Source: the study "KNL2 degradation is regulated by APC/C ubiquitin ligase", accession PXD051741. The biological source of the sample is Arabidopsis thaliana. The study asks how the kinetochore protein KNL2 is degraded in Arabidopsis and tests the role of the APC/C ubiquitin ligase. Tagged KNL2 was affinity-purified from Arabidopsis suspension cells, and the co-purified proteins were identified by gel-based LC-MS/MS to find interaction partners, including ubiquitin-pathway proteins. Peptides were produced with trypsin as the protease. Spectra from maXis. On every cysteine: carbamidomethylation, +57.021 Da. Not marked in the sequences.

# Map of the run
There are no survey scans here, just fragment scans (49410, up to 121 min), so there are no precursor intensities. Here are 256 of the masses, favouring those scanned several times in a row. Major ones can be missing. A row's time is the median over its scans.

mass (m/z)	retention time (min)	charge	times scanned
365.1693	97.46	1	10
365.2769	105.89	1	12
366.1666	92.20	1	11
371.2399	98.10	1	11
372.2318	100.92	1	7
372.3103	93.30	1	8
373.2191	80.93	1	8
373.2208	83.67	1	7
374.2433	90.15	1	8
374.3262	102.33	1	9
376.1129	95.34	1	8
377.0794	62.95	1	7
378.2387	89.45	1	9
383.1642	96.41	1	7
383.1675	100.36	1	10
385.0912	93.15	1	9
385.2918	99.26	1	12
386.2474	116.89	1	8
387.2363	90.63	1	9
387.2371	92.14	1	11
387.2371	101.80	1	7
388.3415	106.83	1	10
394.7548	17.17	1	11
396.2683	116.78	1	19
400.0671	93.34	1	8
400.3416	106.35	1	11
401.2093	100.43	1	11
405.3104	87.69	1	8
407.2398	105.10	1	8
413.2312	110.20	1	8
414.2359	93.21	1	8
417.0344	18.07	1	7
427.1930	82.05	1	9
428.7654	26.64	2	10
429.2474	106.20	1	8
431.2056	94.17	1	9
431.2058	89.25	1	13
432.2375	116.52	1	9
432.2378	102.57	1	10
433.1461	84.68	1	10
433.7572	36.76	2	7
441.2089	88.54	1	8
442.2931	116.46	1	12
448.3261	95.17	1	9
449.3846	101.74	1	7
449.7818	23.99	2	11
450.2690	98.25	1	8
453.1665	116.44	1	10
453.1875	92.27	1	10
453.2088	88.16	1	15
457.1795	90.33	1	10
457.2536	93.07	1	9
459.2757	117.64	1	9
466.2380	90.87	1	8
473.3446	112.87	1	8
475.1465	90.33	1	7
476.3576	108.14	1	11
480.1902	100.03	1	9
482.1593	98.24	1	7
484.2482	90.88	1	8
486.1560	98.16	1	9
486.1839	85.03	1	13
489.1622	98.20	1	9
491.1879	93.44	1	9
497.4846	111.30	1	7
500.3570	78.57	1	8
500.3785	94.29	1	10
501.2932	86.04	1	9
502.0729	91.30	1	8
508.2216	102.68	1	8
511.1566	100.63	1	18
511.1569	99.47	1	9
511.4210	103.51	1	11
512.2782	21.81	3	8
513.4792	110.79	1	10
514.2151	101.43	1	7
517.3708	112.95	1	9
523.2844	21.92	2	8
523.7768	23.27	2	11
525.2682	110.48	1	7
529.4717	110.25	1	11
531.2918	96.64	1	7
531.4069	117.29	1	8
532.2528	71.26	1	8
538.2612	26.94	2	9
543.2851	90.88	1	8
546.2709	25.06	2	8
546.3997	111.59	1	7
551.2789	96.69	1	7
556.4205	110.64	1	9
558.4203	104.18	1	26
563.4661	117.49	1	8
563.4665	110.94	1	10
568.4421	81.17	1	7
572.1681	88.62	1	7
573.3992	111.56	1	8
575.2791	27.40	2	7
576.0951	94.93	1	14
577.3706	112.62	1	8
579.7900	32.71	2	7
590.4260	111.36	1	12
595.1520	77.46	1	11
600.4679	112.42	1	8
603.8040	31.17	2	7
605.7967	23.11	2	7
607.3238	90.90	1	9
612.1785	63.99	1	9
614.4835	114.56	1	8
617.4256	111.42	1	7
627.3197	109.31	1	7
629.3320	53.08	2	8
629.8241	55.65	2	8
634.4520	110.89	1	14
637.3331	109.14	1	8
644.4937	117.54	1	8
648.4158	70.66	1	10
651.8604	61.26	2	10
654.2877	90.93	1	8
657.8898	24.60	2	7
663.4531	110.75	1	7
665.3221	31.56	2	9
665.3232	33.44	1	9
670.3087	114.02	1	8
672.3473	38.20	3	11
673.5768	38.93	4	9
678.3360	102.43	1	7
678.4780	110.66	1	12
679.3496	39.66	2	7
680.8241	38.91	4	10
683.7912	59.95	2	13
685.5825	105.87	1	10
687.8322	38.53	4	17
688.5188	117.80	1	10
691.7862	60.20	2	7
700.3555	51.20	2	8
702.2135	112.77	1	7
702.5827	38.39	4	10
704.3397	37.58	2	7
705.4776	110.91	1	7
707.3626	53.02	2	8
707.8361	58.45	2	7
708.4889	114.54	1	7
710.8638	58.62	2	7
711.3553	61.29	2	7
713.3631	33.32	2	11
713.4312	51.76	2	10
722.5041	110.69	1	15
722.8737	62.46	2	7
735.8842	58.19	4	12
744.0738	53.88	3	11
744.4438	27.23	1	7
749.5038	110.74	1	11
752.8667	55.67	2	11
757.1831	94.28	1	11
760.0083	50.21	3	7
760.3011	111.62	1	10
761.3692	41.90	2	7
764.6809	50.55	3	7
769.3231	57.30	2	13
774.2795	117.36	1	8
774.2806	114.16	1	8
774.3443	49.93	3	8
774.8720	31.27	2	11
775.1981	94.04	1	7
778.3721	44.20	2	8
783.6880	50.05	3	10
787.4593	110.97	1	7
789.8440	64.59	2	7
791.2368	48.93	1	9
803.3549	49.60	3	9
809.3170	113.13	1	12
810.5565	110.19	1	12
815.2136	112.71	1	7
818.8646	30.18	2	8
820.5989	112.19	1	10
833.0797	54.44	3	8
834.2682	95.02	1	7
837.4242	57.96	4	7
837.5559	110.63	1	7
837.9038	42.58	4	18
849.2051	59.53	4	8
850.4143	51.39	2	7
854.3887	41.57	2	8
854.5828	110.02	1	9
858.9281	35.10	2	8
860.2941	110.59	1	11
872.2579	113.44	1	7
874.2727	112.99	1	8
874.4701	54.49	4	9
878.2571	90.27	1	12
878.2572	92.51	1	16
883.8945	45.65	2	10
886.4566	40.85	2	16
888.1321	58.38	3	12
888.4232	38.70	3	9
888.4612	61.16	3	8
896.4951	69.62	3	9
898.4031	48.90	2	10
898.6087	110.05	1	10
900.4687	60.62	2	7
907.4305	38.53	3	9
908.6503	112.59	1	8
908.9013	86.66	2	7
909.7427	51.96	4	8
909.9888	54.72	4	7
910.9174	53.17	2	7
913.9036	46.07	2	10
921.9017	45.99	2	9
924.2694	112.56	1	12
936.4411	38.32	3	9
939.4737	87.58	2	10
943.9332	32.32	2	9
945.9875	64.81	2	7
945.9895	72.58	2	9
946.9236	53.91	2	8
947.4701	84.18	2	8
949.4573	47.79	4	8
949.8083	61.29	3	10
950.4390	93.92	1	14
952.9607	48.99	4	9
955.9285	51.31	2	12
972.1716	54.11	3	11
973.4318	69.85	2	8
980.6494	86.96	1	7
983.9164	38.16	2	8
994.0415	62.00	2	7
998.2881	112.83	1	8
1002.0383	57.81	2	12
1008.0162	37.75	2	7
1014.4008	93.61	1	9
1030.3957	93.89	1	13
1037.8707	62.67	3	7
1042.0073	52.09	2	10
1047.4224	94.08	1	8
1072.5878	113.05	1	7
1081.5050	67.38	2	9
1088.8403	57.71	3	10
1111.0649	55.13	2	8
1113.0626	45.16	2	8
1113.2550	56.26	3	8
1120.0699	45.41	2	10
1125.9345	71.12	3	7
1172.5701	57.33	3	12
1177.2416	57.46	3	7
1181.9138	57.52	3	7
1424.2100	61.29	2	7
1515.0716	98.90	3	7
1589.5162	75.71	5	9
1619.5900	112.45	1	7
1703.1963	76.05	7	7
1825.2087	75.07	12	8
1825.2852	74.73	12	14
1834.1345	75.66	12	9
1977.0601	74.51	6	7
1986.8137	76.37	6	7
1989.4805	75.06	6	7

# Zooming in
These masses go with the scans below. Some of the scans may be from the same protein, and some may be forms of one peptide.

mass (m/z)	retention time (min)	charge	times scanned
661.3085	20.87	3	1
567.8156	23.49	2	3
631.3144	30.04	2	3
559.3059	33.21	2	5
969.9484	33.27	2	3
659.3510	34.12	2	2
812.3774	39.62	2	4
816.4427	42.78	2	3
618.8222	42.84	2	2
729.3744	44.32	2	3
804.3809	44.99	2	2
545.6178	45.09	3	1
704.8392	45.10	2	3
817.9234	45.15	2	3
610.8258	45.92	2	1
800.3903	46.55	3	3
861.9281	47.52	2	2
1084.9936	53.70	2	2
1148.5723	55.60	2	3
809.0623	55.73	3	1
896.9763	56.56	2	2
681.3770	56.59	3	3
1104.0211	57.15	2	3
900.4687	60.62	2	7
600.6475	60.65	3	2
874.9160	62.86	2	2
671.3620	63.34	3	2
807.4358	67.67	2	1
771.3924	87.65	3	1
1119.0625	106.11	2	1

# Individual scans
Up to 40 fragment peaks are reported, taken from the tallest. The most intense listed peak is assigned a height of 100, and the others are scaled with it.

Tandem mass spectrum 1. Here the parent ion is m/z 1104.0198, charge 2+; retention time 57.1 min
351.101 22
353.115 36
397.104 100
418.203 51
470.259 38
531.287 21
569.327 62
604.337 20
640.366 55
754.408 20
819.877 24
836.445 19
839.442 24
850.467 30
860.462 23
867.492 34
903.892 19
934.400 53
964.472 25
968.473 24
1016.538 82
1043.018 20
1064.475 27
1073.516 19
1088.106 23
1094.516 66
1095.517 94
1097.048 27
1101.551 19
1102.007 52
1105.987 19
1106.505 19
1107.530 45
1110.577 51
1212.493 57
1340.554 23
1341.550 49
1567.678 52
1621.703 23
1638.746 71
Marked peaks:
418.203	y(3)
470.259	b(5)
531.287	y(4)
569.327	b(6)
640.366	b(7)
754.408	b(8)
850.467	b(9)-17
867.492	b(9)
934.400	y(7)
1095.517	precursor-17^2
1110.577	b(11)
1212.493	y(9)
1340.554	y(10)
1567.678	y(12)
What it could be: {"GLEVAVANLQDYCNELENR": "secure"}
From: Exocyst complex component SEC10b (SEC10b, X5JB51) (or a close relative)

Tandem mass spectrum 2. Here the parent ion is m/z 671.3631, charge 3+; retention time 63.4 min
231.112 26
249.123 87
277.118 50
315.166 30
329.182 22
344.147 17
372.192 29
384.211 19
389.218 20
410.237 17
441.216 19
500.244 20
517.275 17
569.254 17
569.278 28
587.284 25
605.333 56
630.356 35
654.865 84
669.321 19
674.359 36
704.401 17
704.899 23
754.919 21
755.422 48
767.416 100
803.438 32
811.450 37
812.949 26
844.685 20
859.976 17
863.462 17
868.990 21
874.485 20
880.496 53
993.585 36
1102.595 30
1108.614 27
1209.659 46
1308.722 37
Marked peaks:
249.123	a(2)
277.118	b(2)
315.166	NTV internal
329.182	LNT internal
372.192	b(3)-18
384.211	y(6)^2
389.218	y(3)
500.244	y(4)-17
517.275	y(4)
587.284	b(5)-18
605.333	y(10)^2
630.356	y(5)
654.865	y(11)^2
704.401	y(12)^2
704.899	y(12)^2 iso1
754.919	y(13)^2
767.416	y(6)
803.438	b(7)
859.976	y(15)-17^2
863.462	y(7)-17
880.496	y(7)
993.585	y(8)
1108.614	y(9)
1209.659	y(10)
1308.722	y(11)
What it could be: {"EFLNTVVTDIIHLQNQK": "secure"}
From: ABC transporter F family member 3 (ABCF3, Q8H0V6)

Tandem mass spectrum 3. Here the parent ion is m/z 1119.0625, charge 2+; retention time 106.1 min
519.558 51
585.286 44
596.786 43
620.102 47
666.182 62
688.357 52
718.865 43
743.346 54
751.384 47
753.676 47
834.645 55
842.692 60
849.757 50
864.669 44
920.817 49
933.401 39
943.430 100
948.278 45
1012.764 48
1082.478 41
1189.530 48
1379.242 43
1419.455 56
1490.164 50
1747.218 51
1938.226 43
Marked peaks: none
What it could be: no peptide assigned

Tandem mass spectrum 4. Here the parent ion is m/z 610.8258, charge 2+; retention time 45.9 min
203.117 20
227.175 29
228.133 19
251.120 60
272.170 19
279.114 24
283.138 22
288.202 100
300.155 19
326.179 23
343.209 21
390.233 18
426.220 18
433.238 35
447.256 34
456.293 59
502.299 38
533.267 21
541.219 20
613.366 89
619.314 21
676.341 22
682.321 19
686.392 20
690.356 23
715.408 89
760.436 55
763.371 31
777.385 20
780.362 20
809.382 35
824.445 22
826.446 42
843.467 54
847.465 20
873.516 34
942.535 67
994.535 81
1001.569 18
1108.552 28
Marked peaks:
251.120	a(2)
279.114	b(2)
288.202	y(2)
502.299	y(4)
715.408	y(6)
826.446	y(7)-17
843.467	y(7)
942.535	y(8)
What it could be: {"FMVQNVVDLR": "secure"}
From: Eukaryotic translation initiation factor isoform 4G-2 (EIF(ISO)4G2, O82233)

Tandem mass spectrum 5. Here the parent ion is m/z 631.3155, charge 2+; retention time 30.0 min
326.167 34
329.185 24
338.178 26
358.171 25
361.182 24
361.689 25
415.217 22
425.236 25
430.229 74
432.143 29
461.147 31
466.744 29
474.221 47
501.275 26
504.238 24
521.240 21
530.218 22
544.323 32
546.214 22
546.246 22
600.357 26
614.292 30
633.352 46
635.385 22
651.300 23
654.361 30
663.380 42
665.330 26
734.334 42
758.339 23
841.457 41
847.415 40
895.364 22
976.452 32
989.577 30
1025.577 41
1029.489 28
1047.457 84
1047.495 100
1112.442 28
Marked peaks:
358.171	y(3)-17
415.217	b(4)
504.238	y(4)
734.334	y(6)
847.415	y(7)
976.452	y(8)
1029.489	y(9)-18
1047.495	y(9)
What it could be: {"TIAELTEEEAR": "secure"}
From: Protein INVOLVED IN DE NOVO 2 (IDN2, Q8VZ79)

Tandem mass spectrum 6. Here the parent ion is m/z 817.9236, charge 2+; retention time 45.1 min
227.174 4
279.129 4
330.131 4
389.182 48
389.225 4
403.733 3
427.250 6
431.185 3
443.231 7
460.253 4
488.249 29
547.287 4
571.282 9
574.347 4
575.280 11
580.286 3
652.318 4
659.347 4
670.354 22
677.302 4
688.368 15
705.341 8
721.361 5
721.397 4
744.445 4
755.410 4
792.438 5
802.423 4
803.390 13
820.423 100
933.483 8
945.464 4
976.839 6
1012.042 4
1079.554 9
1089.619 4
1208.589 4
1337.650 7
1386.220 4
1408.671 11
Marked peaks:
227.174	b(2)
427.250	b(4)
574.347	y(5)
1079.554	y(9)
1208.589	y(10)
1337.650	y(11)
1408.671	y(12)
What it could be: {"ILAEEFGWDKDLAK": "probable"}
From: Elongation factor 2 (LOS1, Q9ASR1)

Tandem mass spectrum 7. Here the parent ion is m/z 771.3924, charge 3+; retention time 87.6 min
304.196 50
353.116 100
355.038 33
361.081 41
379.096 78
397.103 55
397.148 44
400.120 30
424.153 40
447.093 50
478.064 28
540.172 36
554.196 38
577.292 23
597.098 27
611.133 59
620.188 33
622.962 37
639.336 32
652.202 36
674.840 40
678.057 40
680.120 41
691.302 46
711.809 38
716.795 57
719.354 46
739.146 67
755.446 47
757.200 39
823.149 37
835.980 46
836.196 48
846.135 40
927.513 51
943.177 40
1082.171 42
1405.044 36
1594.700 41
Marked peaks: none
What it could be: no peptide assigned

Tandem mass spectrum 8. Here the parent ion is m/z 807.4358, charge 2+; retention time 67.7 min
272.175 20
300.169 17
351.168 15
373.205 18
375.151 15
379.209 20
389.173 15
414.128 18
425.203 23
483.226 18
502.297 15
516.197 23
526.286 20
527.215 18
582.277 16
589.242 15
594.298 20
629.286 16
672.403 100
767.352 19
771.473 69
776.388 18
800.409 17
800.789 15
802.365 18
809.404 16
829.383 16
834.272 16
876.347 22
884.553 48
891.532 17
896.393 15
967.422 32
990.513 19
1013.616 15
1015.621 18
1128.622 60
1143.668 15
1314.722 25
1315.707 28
Marked peaks:
272.175	a(2)
300.169	b(2)
672.403	y(6)
771.473	y(7)
884.553	y(8)
1128.622	y(10)
What it could be: {"LWWDEIVPTVVTR": "secure"}
From: DNA (cytosine-5)-methyltransferase CMT3 (CMT3, Q94F88)

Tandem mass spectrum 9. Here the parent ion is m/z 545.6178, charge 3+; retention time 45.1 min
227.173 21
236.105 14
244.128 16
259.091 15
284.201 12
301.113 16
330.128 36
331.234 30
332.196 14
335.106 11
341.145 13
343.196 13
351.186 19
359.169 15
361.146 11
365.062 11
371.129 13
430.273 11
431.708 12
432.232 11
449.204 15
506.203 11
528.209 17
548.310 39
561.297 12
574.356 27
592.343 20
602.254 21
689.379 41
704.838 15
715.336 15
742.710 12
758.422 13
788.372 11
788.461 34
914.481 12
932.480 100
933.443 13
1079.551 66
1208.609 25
Same neutral mass as scan 6, at another charge and at about the same time. Recurring here: that scan's b(2), y(5), y(9) and y(10).
Marked peaks:
227.173	b(2)
244.128	DK internal
259.091	EE internal
330.128	AEE internal
331.234	y(3)
506.203	FGWD internal
574.356	y(5)
689.379	y(6)
704.838	y(12)^2
914.481	y(8)-18
932.480	y(8)
1079.551	y(9)
1208.609	y(10)
What it could be: {"ILAEEFGWDKDLAK": "secure"}
From: Elongation factor 2 (LOS1, Q9ASR1)

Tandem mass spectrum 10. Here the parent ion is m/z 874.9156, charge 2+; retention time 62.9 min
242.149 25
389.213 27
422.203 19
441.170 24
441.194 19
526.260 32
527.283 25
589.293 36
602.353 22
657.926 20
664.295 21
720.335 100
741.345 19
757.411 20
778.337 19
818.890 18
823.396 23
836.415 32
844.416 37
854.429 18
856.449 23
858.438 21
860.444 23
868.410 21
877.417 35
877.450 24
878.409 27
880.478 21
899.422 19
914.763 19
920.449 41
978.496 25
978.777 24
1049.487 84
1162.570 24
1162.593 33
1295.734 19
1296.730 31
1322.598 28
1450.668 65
Marked peaks:
389.213	y(3)
589.293	y(5)
720.335	y(6)
920.449	y(8)
1049.487	y(9)
1162.570	y(10)
1322.598	y(11)
1450.668	y(12)
What it could be: {"GLQQCIETVMAEVDR": "secure"}
From: Exocyst complex component SEC10b (SEC10b, X5JB51) (or a close relative)

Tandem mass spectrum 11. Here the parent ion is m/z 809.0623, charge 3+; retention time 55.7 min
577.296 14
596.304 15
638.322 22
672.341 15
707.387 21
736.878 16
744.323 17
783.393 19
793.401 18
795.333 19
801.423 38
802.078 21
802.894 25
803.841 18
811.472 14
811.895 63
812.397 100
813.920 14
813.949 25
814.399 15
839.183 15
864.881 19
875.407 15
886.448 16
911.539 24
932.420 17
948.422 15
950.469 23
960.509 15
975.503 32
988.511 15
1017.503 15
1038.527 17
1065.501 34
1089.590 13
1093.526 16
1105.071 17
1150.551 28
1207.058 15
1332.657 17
Marked peaks:
638.322	y(11)^2
672.341	b(11)-17^2
707.387	y(6)
801.423	b(6)
932.420	b(15)-18^2
950.469	y(8)
1065.501	y(9)
1093.526	b(8)
1150.551	b(9)
1332.657	y(12)
What it could be: {"(+26)-YRVENLYEGPLDDQYANAIR": "outside chance"}
From: Elongation factor 2 (LOS1, Q9ASR1), if the peptide is right

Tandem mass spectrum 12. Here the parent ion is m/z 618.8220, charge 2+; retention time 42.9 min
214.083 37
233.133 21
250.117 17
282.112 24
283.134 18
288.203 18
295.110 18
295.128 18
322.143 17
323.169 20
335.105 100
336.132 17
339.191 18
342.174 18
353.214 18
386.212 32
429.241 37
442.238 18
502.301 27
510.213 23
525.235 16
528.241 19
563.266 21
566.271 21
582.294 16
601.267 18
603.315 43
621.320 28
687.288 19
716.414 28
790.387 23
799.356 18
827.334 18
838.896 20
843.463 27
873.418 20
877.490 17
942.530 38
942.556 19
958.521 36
Compared with scan 4, the neutral mass is about 15.99 Da heavier. Shared peaks include scan 4's y(2), y(4), y(7) and y(8). Shifted by that mass: scan 4's b(2) to 295.110.
Marked peaks:
288.203	y(2)
295.110	b(2)
502.301	y(4)
843.463	y(7)
942.530	y(8)
What it could be: {"FM(ox)VQNVVDLR": "probable"}
From: Eukaryotic translation initiation factor isoform 4G-2 (EIF(ISO)4G2, O82233)

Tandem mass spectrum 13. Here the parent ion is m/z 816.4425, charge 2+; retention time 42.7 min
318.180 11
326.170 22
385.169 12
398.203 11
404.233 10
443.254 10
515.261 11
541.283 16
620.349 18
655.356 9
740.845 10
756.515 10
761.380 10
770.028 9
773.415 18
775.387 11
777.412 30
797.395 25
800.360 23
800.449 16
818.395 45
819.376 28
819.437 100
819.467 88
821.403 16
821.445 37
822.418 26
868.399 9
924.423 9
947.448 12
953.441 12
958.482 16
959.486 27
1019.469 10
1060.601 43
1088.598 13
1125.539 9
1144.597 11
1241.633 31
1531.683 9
Marked peaks:
326.170	b(3)-18
777.412	y(7)
1060.601	y(10)
What it could be: {"ETIEVGLINSTQVTK": "uncertain"}
From: MA3 DOMAIN-CONTAINING TRANSLATION REGULATORY FACTOR 2 (MRF2, O80548), if the peptide is right

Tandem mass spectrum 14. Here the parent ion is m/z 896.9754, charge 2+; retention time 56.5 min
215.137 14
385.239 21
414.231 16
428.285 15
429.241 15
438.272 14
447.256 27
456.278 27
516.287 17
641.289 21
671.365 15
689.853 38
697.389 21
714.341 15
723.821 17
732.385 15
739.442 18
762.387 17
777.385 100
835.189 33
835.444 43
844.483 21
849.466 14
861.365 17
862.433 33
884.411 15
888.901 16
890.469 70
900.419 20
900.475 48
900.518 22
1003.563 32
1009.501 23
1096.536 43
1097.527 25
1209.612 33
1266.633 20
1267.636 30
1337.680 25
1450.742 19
Marked peaks:
428.285	a(5)
438.272	b(5)-18
456.278	b(5)
697.389	y(6)-64
862.433	y(7)
1009.501	y(8)
1096.536	y(9)
1209.612	y(10)
1266.633	y(11)
1267.636	y(11) iso1
1337.680	y(12)
1450.742	y(13)
What it could be: {"AASILAGLSFTPEM(ox)QLK": "probable"}
From: ABC transporter F family member 3 (ABCF3, Q8H0V6)

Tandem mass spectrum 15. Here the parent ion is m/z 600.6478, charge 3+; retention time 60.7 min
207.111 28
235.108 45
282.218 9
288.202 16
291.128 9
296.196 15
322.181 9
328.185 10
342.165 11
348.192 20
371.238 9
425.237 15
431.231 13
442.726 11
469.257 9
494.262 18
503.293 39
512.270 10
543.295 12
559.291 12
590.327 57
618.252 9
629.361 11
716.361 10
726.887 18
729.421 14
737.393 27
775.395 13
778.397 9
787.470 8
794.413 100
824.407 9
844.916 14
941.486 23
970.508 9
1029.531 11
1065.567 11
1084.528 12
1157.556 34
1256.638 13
Marked peaks:
207.111	a(2)
235.108	b(2)
288.202	y(2)
296.196	PVV internal
328.185	VVE internal
348.192	b(3)
425.237	PVVE internal
503.293	y(4)
512.270	PVVES internal
590.327	y(5)
726.887	y(13)^2
737.393	y(6)
794.413	y(7)
941.486	y(8)
1157.556	y(10)
1256.638	y(11)
What it could be: {"AYLPVVESFGFSSQLR": "secure"}
From: Elongation factor 2 (LOS1, Q9ASR1)

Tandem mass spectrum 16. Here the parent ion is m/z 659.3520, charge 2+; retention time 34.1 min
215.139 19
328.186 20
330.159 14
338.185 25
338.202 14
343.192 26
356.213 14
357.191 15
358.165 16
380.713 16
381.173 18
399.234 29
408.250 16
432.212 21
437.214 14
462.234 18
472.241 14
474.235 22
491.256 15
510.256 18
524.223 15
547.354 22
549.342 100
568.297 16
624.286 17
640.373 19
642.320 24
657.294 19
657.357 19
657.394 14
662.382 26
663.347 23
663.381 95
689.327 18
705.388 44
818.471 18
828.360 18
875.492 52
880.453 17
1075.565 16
Marked peaks:
215.139	a(2)
491.256	y(5)
705.388	y(7)
818.471	y(8)
875.492	y(9)
1075.565	y(11)
What it could be: {"LEEAGLTISAASR": "probable"}
From: phosphoglucomutase (alpha-D-glucose-1,6-bisphosphate-dependent) (AT9943_LOCUS2029, A0A7G2DSK9)

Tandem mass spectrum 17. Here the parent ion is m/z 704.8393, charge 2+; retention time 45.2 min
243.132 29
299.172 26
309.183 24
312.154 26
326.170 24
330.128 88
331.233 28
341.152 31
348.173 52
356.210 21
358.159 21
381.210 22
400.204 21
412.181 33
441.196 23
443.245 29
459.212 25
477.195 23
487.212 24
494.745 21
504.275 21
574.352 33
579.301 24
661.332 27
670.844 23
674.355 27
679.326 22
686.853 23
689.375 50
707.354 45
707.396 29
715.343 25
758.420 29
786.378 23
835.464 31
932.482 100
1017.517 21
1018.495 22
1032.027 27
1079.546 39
Compared with scan 9, the neutral mass is about 226.17 Da lighter. Recurring here: that scan's y(3), y(5), y(6), y(8) and y(9).
Marked peaks:
330.128	b(3)
331.233	y(3)
477.195	b(4)
574.352	y(5)
689.375	y(6)
932.482	y(8)
1079.546	y(9)
What it could be: {"AEEFGWDKDLAK": "favoured"}
From: Elongation factor 2 (LOS1, Q9ASR1), if the peptide is right

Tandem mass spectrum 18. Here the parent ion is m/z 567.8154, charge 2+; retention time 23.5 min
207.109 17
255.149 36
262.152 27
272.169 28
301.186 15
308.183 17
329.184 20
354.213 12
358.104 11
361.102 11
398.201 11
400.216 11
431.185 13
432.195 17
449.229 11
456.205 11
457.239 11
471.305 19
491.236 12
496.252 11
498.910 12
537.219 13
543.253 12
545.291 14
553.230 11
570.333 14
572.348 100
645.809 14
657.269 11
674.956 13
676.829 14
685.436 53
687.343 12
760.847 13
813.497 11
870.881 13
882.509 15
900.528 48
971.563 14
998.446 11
Marked peaks:
255.149	y(2)-17
272.169	y(2)
301.186	TAK internal
329.184	SQI internal
400.216	ASQI internal
471.305	y(4)
572.348	y(5)
685.436	y(6)
813.497	y(7)
882.509	y(8)-18
900.528	y(8)
971.563	y(9)
What it could be: {"YASQITAKPR": "probable"}
From: Elongation factor 2 (LOS1, Q9ASR1)

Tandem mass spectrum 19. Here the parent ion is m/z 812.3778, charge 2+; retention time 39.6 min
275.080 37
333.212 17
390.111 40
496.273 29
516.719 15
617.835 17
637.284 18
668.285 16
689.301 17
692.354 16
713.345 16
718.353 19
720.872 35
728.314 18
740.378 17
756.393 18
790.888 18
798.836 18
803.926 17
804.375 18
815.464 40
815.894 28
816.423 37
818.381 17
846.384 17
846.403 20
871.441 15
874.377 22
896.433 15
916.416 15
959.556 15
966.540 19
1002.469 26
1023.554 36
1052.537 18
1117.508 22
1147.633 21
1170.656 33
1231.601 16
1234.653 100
Marked peaks:
275.080	b(2)
333.212	y(3)
390.111	b(3)
496.273	y(4)
617.835	y(11)^2
756.393	y(6)
959.556	y(9)-64
966.540	y(8)
1023.554	y(9)
1170.656	y(11)-64
1234.653	y(11)
What it could be: {"NCDPNGPLM(ox)LYVSK": "secure"}
From: Elongation factor 2 (LOS1, Q9ASR1)

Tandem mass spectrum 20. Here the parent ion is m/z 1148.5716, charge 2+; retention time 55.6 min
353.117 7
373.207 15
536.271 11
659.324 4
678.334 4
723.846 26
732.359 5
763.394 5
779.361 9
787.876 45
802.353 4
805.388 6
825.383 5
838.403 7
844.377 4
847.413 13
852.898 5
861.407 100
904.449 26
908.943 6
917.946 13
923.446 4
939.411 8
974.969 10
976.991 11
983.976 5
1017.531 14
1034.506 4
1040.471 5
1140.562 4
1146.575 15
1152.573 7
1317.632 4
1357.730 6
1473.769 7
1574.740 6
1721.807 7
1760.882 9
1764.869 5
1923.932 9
Marked peaks:
373.207	y(3)
536.271	y(4)
763.394	y(6)
939.411	b(8)
1034.506	y(9)
1357.730	y(12)
1760.882	b(16)
1764.869	y(15)
1923.932	b(17)
What it could be: {"VIM(ox)ATYEDPLLGDVQVYPEK": "probable"}
From: Elongation factor 2 (LOS1, Q9ASR1)

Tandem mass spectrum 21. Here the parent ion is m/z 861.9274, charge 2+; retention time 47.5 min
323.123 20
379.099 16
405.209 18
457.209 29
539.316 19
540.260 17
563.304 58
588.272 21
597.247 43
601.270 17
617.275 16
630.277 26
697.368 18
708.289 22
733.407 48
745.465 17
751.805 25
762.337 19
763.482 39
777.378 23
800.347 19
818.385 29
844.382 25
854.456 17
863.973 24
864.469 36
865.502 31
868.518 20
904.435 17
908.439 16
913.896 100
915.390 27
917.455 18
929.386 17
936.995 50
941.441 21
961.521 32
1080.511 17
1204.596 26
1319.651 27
Marked peaks:
405.209	b(4)
563.304	y(5)
733.407	y(7)
762.337	b(7)
844.382	b(8)-17
961.521	y(9)
1204.596	y(11)
What it could be: {"SLGFNNEVEAVSTLDK": "probable"}
From: Inactive TPR repeat-containing thioredoxin TTL3 (TTL3, Q9SIN1)

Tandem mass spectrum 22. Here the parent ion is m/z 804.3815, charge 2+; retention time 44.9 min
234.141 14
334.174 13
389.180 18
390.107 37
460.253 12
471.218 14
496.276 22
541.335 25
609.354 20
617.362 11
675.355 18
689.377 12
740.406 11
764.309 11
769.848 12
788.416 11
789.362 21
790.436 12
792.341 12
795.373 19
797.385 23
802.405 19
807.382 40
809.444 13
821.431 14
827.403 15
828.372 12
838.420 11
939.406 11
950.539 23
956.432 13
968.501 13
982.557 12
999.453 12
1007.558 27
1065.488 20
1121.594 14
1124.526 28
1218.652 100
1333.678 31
Against scan 19, this peptide measures about 15.99 Da lighter. Shared peaks include scan 19's b(3) and y(4). Shifted by that mass: scan 19's y(6) to 740.406, y(8) to 950.539, y(9) to 1007.558, y(11) to 1218.652.
Marked peaks:
234.141	y(2)
390.107	b(3)
496.276	y(4)
609.354	y(5)
740.406	y(6)
795.373	precursor-18^2
950.539	y(8)
1007.558	y(9)
1121.594	y(10)
1218.652	y(11)
1333.678	y(12)
What it could be: {"NCDPNGPLMLYVSK": "secure"}
From: Elongation factor 2 (LOS1, Q9ASR1)

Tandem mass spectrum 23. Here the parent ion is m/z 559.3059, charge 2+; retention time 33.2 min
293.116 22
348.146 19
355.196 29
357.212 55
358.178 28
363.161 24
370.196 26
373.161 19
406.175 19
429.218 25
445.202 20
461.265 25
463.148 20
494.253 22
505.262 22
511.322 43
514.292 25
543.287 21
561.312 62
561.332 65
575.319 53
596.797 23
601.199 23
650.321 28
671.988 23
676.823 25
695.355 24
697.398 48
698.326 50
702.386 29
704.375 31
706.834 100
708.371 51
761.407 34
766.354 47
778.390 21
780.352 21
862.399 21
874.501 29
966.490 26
Marked peaks:
357.212	b(3)
511.322	y(5)-64
543.287	b(4)
575.319	y(5)
697.398	y(6)-64
761.407	y(6)
874.501	y(7)
What it could be: {"DKLWPM(ox)LAK": "probable"}
From: Elongation factor 2 (LOS1, Q9ASR1)

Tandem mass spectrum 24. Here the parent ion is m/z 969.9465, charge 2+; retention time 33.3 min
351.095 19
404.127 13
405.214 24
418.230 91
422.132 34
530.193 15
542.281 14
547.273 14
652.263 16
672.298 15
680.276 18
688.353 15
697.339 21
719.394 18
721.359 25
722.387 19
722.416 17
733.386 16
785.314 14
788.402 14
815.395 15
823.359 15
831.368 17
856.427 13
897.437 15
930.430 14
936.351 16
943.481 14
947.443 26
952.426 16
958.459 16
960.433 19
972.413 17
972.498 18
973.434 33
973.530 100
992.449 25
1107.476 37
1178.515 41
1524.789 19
Marked peaks:
405.214	b(3)
418.230	y(4)
547.273	y(5)
815.395	b(7)-17
823.359	y(16)-17^2
930.430	b(8)-17
947.443	b(8)
992.449	y(10)
1107.476	y(11)
1178.515	y(12)
What it could be: {"YLQQDLADSASEAEPSSK": "probable"}
From: Protein INVOLVED IN DE NOVO 2 (IDN2, Q8VZ79)

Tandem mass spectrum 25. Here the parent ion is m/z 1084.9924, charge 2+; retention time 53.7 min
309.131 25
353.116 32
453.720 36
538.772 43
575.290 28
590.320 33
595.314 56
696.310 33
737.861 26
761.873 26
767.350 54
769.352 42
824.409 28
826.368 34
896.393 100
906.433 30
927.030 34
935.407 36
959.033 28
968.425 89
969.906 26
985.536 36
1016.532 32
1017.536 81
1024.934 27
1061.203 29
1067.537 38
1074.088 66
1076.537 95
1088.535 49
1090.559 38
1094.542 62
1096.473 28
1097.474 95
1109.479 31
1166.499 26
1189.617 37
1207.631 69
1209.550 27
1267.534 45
Marked peaks:
575.290	b(5)
767.350	y(6)
826.368	y(15)^2
935.407	y(17)^2
1109.479	y(9)
1166.499	y(10)
1267.534	y(11)
What it could be: {"IWAFGPETTGPNMVVDM(ox)CK": "favoured", "IWAFGPETTGPNM(ox)VVDMCK": "outside chance"}
From: Elongation factor 2 (LOS1, Q9ASR1)

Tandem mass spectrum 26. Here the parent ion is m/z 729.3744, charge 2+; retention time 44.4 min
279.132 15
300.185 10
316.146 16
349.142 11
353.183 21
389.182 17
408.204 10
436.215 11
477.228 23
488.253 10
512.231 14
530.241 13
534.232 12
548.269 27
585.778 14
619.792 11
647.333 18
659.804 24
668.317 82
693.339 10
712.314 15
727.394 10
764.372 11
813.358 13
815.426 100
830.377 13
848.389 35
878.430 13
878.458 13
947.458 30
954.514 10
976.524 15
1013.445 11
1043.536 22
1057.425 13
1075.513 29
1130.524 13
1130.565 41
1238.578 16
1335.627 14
Marked peaks:
477.228	y(4)
512.231	b(5)-18
530.241	b(5)
548.269	y(5)
647.333	y(6)
815.426	y(8)
1043.536	y(10)
1130.565	y(11)
What it could be: {"DVISDLPAVANSEK": "secure"}
From: DNA (cytosine-5)-methyltransferase CMT3 (CMT3, Q94F88)

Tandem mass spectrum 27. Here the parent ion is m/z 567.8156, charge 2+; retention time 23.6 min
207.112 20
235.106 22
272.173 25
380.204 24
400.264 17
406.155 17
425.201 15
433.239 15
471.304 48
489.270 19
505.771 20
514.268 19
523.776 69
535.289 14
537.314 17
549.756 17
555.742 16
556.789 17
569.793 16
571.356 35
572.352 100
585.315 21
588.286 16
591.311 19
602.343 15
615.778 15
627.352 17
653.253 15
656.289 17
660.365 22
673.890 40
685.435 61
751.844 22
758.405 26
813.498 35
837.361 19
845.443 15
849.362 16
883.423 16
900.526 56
The same precursor as scan 18 and at about the same time. Shared peaks include that scan's y(2), y(4), y(5), y(6), y(7) and y(8).
Marked peaks:
207.112	a(2)
235.106	b(2)
272.173	y(2)
400.264	y(3)
471.304	y(4)
572.352	y(5)
685.435	y(6)
813.498	y(7)
845.443	b(8)-18
900.526	y(8)
What it could be: {"YASQITAKPR": "probable"}
From: Elongation factor 2 (LOS1, Q9ASR1)

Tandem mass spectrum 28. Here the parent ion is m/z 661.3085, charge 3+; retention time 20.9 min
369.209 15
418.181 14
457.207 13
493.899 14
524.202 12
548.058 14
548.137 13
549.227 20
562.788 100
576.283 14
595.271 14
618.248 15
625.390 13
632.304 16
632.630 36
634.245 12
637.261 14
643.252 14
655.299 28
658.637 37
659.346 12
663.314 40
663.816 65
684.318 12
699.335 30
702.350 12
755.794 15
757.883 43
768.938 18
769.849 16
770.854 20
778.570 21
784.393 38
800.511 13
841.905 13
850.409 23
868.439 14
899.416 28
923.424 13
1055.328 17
Marked peaks:
562.788	y(9)^2
655.299	precursor-18^3
663.816	y(11)^2
699.335	y(12)^2
784.393	y(14)^2
841.905	y(15)^2
899.416	y(16)^2
What it could be: {"SPDDGIASDHRPTNACIR": "probable"}
From: Exocyst complex component SEC10b (SEC10b, X5JB51)

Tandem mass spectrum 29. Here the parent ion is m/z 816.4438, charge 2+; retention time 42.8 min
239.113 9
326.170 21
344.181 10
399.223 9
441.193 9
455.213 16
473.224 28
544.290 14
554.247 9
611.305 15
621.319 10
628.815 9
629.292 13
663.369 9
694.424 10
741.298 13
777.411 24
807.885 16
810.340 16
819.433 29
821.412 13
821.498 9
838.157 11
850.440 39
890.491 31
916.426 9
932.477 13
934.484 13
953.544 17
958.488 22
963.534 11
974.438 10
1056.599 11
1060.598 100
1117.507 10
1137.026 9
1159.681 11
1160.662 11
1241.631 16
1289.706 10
Marked peaks:
326.170	b(3)-18
344.181	b(3)
399.223	IEVG internal
455.213	b(4)-18
473.224	b(4)
611.305	b(6)-18
663.369	y(6)
777.411	y(7)
890.491	y(8)
1060.598	y(10)
1159.681	y(11)
What it could be: {"ETIEVGLINSTQVTK": "probable"}
From: MA3 DOMAIN-CONTAINING TRANSLATION REGULATORY FACTOR 2 (MRF2, O80548)

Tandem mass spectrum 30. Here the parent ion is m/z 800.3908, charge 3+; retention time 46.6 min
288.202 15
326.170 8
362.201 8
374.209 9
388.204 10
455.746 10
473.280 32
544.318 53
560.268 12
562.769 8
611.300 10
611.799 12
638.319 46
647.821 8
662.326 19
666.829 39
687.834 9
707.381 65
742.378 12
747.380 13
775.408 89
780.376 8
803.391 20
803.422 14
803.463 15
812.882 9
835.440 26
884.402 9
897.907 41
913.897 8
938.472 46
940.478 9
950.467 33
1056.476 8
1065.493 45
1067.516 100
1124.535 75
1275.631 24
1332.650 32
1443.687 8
Marked peaks:
288.202	y(2)
326.170	PLD internal
388.204	b(6)^2
473.280	y(4)
544.318	y(5)
562.769	b(9)^2
611.300	b(10)^2
611.799	b(10)^2 iso1
638.319	y(11)^2
662.326	b(5)
666.829	y(12)^2
707.381	y(6)
775.408	b(6)
812.882	y(14)^2
835.440	y(7)
938.472	b(7)
950.467	y(8)
1056.476	b(18)^2
1065.493	y(9)
1067.516	b(8)
1124.535	b(9)
1275.631	y(11)
1332.650	y(12)
1443.687	y(13)-18
What it could be: {"YRVENLYEGPLDDQYANAIR": "secure"}
From: Elongation factor 2 (LOS1, Q9ASR1)

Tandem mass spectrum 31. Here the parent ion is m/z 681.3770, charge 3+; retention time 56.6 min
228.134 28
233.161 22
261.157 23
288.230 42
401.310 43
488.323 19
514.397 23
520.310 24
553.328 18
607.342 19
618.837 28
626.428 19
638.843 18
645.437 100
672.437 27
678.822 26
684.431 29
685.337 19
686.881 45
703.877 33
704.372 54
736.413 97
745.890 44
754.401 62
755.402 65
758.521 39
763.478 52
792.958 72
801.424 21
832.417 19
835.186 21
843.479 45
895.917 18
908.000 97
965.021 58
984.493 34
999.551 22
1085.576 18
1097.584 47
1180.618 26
Marked peaks:
228.134	b(2)
488.323	y(4)
672.437	y(6)
686.881	y(12)^2
736.413	y(13)^2
792.958	y(14)^2
843.479	y(15)^2
908.000	y(16)^2
965.021	y(17)^2
What it could be: {"LNETLVSDRNEVLALLSR": "probable"}
From: Sucrose synthase (AXX17_At5g20770, A0A178UL40)

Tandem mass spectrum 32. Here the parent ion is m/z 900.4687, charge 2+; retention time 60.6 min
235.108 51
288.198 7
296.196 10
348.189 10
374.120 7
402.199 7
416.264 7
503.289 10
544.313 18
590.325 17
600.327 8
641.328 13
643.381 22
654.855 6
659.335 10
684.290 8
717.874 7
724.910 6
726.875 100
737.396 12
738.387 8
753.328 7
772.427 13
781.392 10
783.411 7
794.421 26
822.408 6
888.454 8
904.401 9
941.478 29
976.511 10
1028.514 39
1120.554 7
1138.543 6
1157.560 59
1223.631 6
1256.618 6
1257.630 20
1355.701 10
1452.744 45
The same neutral mass as scan 15, at another charge and at about the same time. Shared peaks include scan 15's y(4), y(5), y(6), y(7), y(8), y(10), y(11) and y(13)^2.
Marked peaks:
235.108	b(2)
288.198	y(2)
296.196	PVV internal
348.189	b(3)
416.264	y(3)
503.289	y(4)
544.313	b(5)
590.325	y(5)
643.381	b(6)
659.335	PVVESF internal
717.874	y(13)-18^2
726.875	y(13)^2
737.396	y(6)
772.427	b(7)
783.411	y(14)^2
794.421	y(7)
941.478	y(8)
1028.514	y(9)
1157.560	y(10)
1256.618	y(11)
1355.701	y(12)
1452.744	y(13)
What it could be: {"AYLPVVESFGFSSQLR": "secure"}
From: Elongation factor 2 (LOS1, Q9ASR1)

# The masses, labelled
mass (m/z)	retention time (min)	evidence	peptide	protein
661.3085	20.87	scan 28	SPDDGIASDHRPTNACIR	SEC10b
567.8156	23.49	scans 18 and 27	YASQITAKPR	LOS1
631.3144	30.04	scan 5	TIAELTEEEAR	IDN2
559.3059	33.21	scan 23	DKLWPM(ox)LAK	LOS1
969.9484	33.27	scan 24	YLQQDLADSASEAEPSSK	IDN2
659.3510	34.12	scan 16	LEEAGLTISAASR	phosphoglucomutase (alpha-D-glucose-1,6-bisphosphate-dependent) (A0A7G2DSK9)
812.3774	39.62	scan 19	NCDPNGPLM(ox)LYVSK	LOS1
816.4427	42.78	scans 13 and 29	ETIEVGLINSTQVTK	MRF2
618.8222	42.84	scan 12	FM(ox)VQNVVDLR	EIF(ISO)4G2
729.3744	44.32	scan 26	DVISDLPAVANSEK	CMT3
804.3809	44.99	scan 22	NCDPNGPLMLYVSK	LOS1
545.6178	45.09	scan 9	ILAEEFGWDKDLAK	LOS1
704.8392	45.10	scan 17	AEEFGWDKDLAK (uncertain)	LOS1, if the peptide is right
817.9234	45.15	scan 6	ILAEEFGWDKDLAK	LOS1
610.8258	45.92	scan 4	FMVQNVVDLR	EIF(ISO)4G2
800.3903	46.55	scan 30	YRVENLYEGPLDDQYANAIR	LOS1
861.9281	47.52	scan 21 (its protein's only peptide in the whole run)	SLGFNNEVEAVSTLDK	TTL3 (rests on one peptide)
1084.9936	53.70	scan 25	IWAFGPETTGPNMVVDM(ox)CK (site uncertain)	LOS1
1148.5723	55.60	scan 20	VIM(ox)ATYEDPLLGDVQVYPEK	LOS1
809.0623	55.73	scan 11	(+26)-YRVENLYEGPLDDQYANAIR (only a guess)	LOS1, if the peptide is right
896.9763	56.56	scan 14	AASILAGLSFTPEM(ox)QLK	ABCF3
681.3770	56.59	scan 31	LNETLVSDRNEVLALLSR	Sucrose synthase (A0A178UL40)
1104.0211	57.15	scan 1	GLEVAVANLQDYCNELENR	SEC10b (or a close relative)
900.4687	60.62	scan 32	AYLPVVESFGFSSQLR	LOS1
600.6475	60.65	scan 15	AYLPVVESFGFSSQLR	LOS1
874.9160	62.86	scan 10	GLQQCIETVMAEVDR	SEC10b (or a close relative)
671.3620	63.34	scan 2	EFLNTVVTDIIHLQNQK	ABCF3
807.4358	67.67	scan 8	LWWDEIVPTVVTR	CMT3
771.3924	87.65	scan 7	unassigned	-
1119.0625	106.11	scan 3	unassigned	-

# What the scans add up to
- Scans 1, 10 and 28: 3 peptides of Exocyst complex component SEC10b (SEC10b, X5JB51). These scans cover residues 245-263, 651-665 and 678-695 of its 829 residues. 2 of the peptides could also come from a close relative.
- Scans 2 and 14: 2 peptides of ABC transporter F family member 3 (ABCF3, Q8H0V6). These scans cover residues 319-335 and 397-413 of its 715 residues.
- Scans 5 and 24: 2 peptides of Protein INVOLVED IN DE NOVO 2 (IDN2, Q8VZ79). These scans cover residues 93-110 and 252-262 of its 647 residues.
- Scans 6, 9, 15, 18, 19, 20, 22, 23, 25, 27, 30 and 32: 8 peptides of Elongation factor 2 (LOS1, Q9ASR1). These scans cover residues 187-206, 292-300, 349-382, 619-632, 634-652, 715-724 and 771-786 of its 843 residues. Scans 11 and 17 may belong here too.
- Scans 8 and 26: 2 peptides of DNA (cytosine-5)-methyltransferase CMT3 (CMT3, Q94F88). These scans cover residues 603-616 and 733-745 of its 839 residues.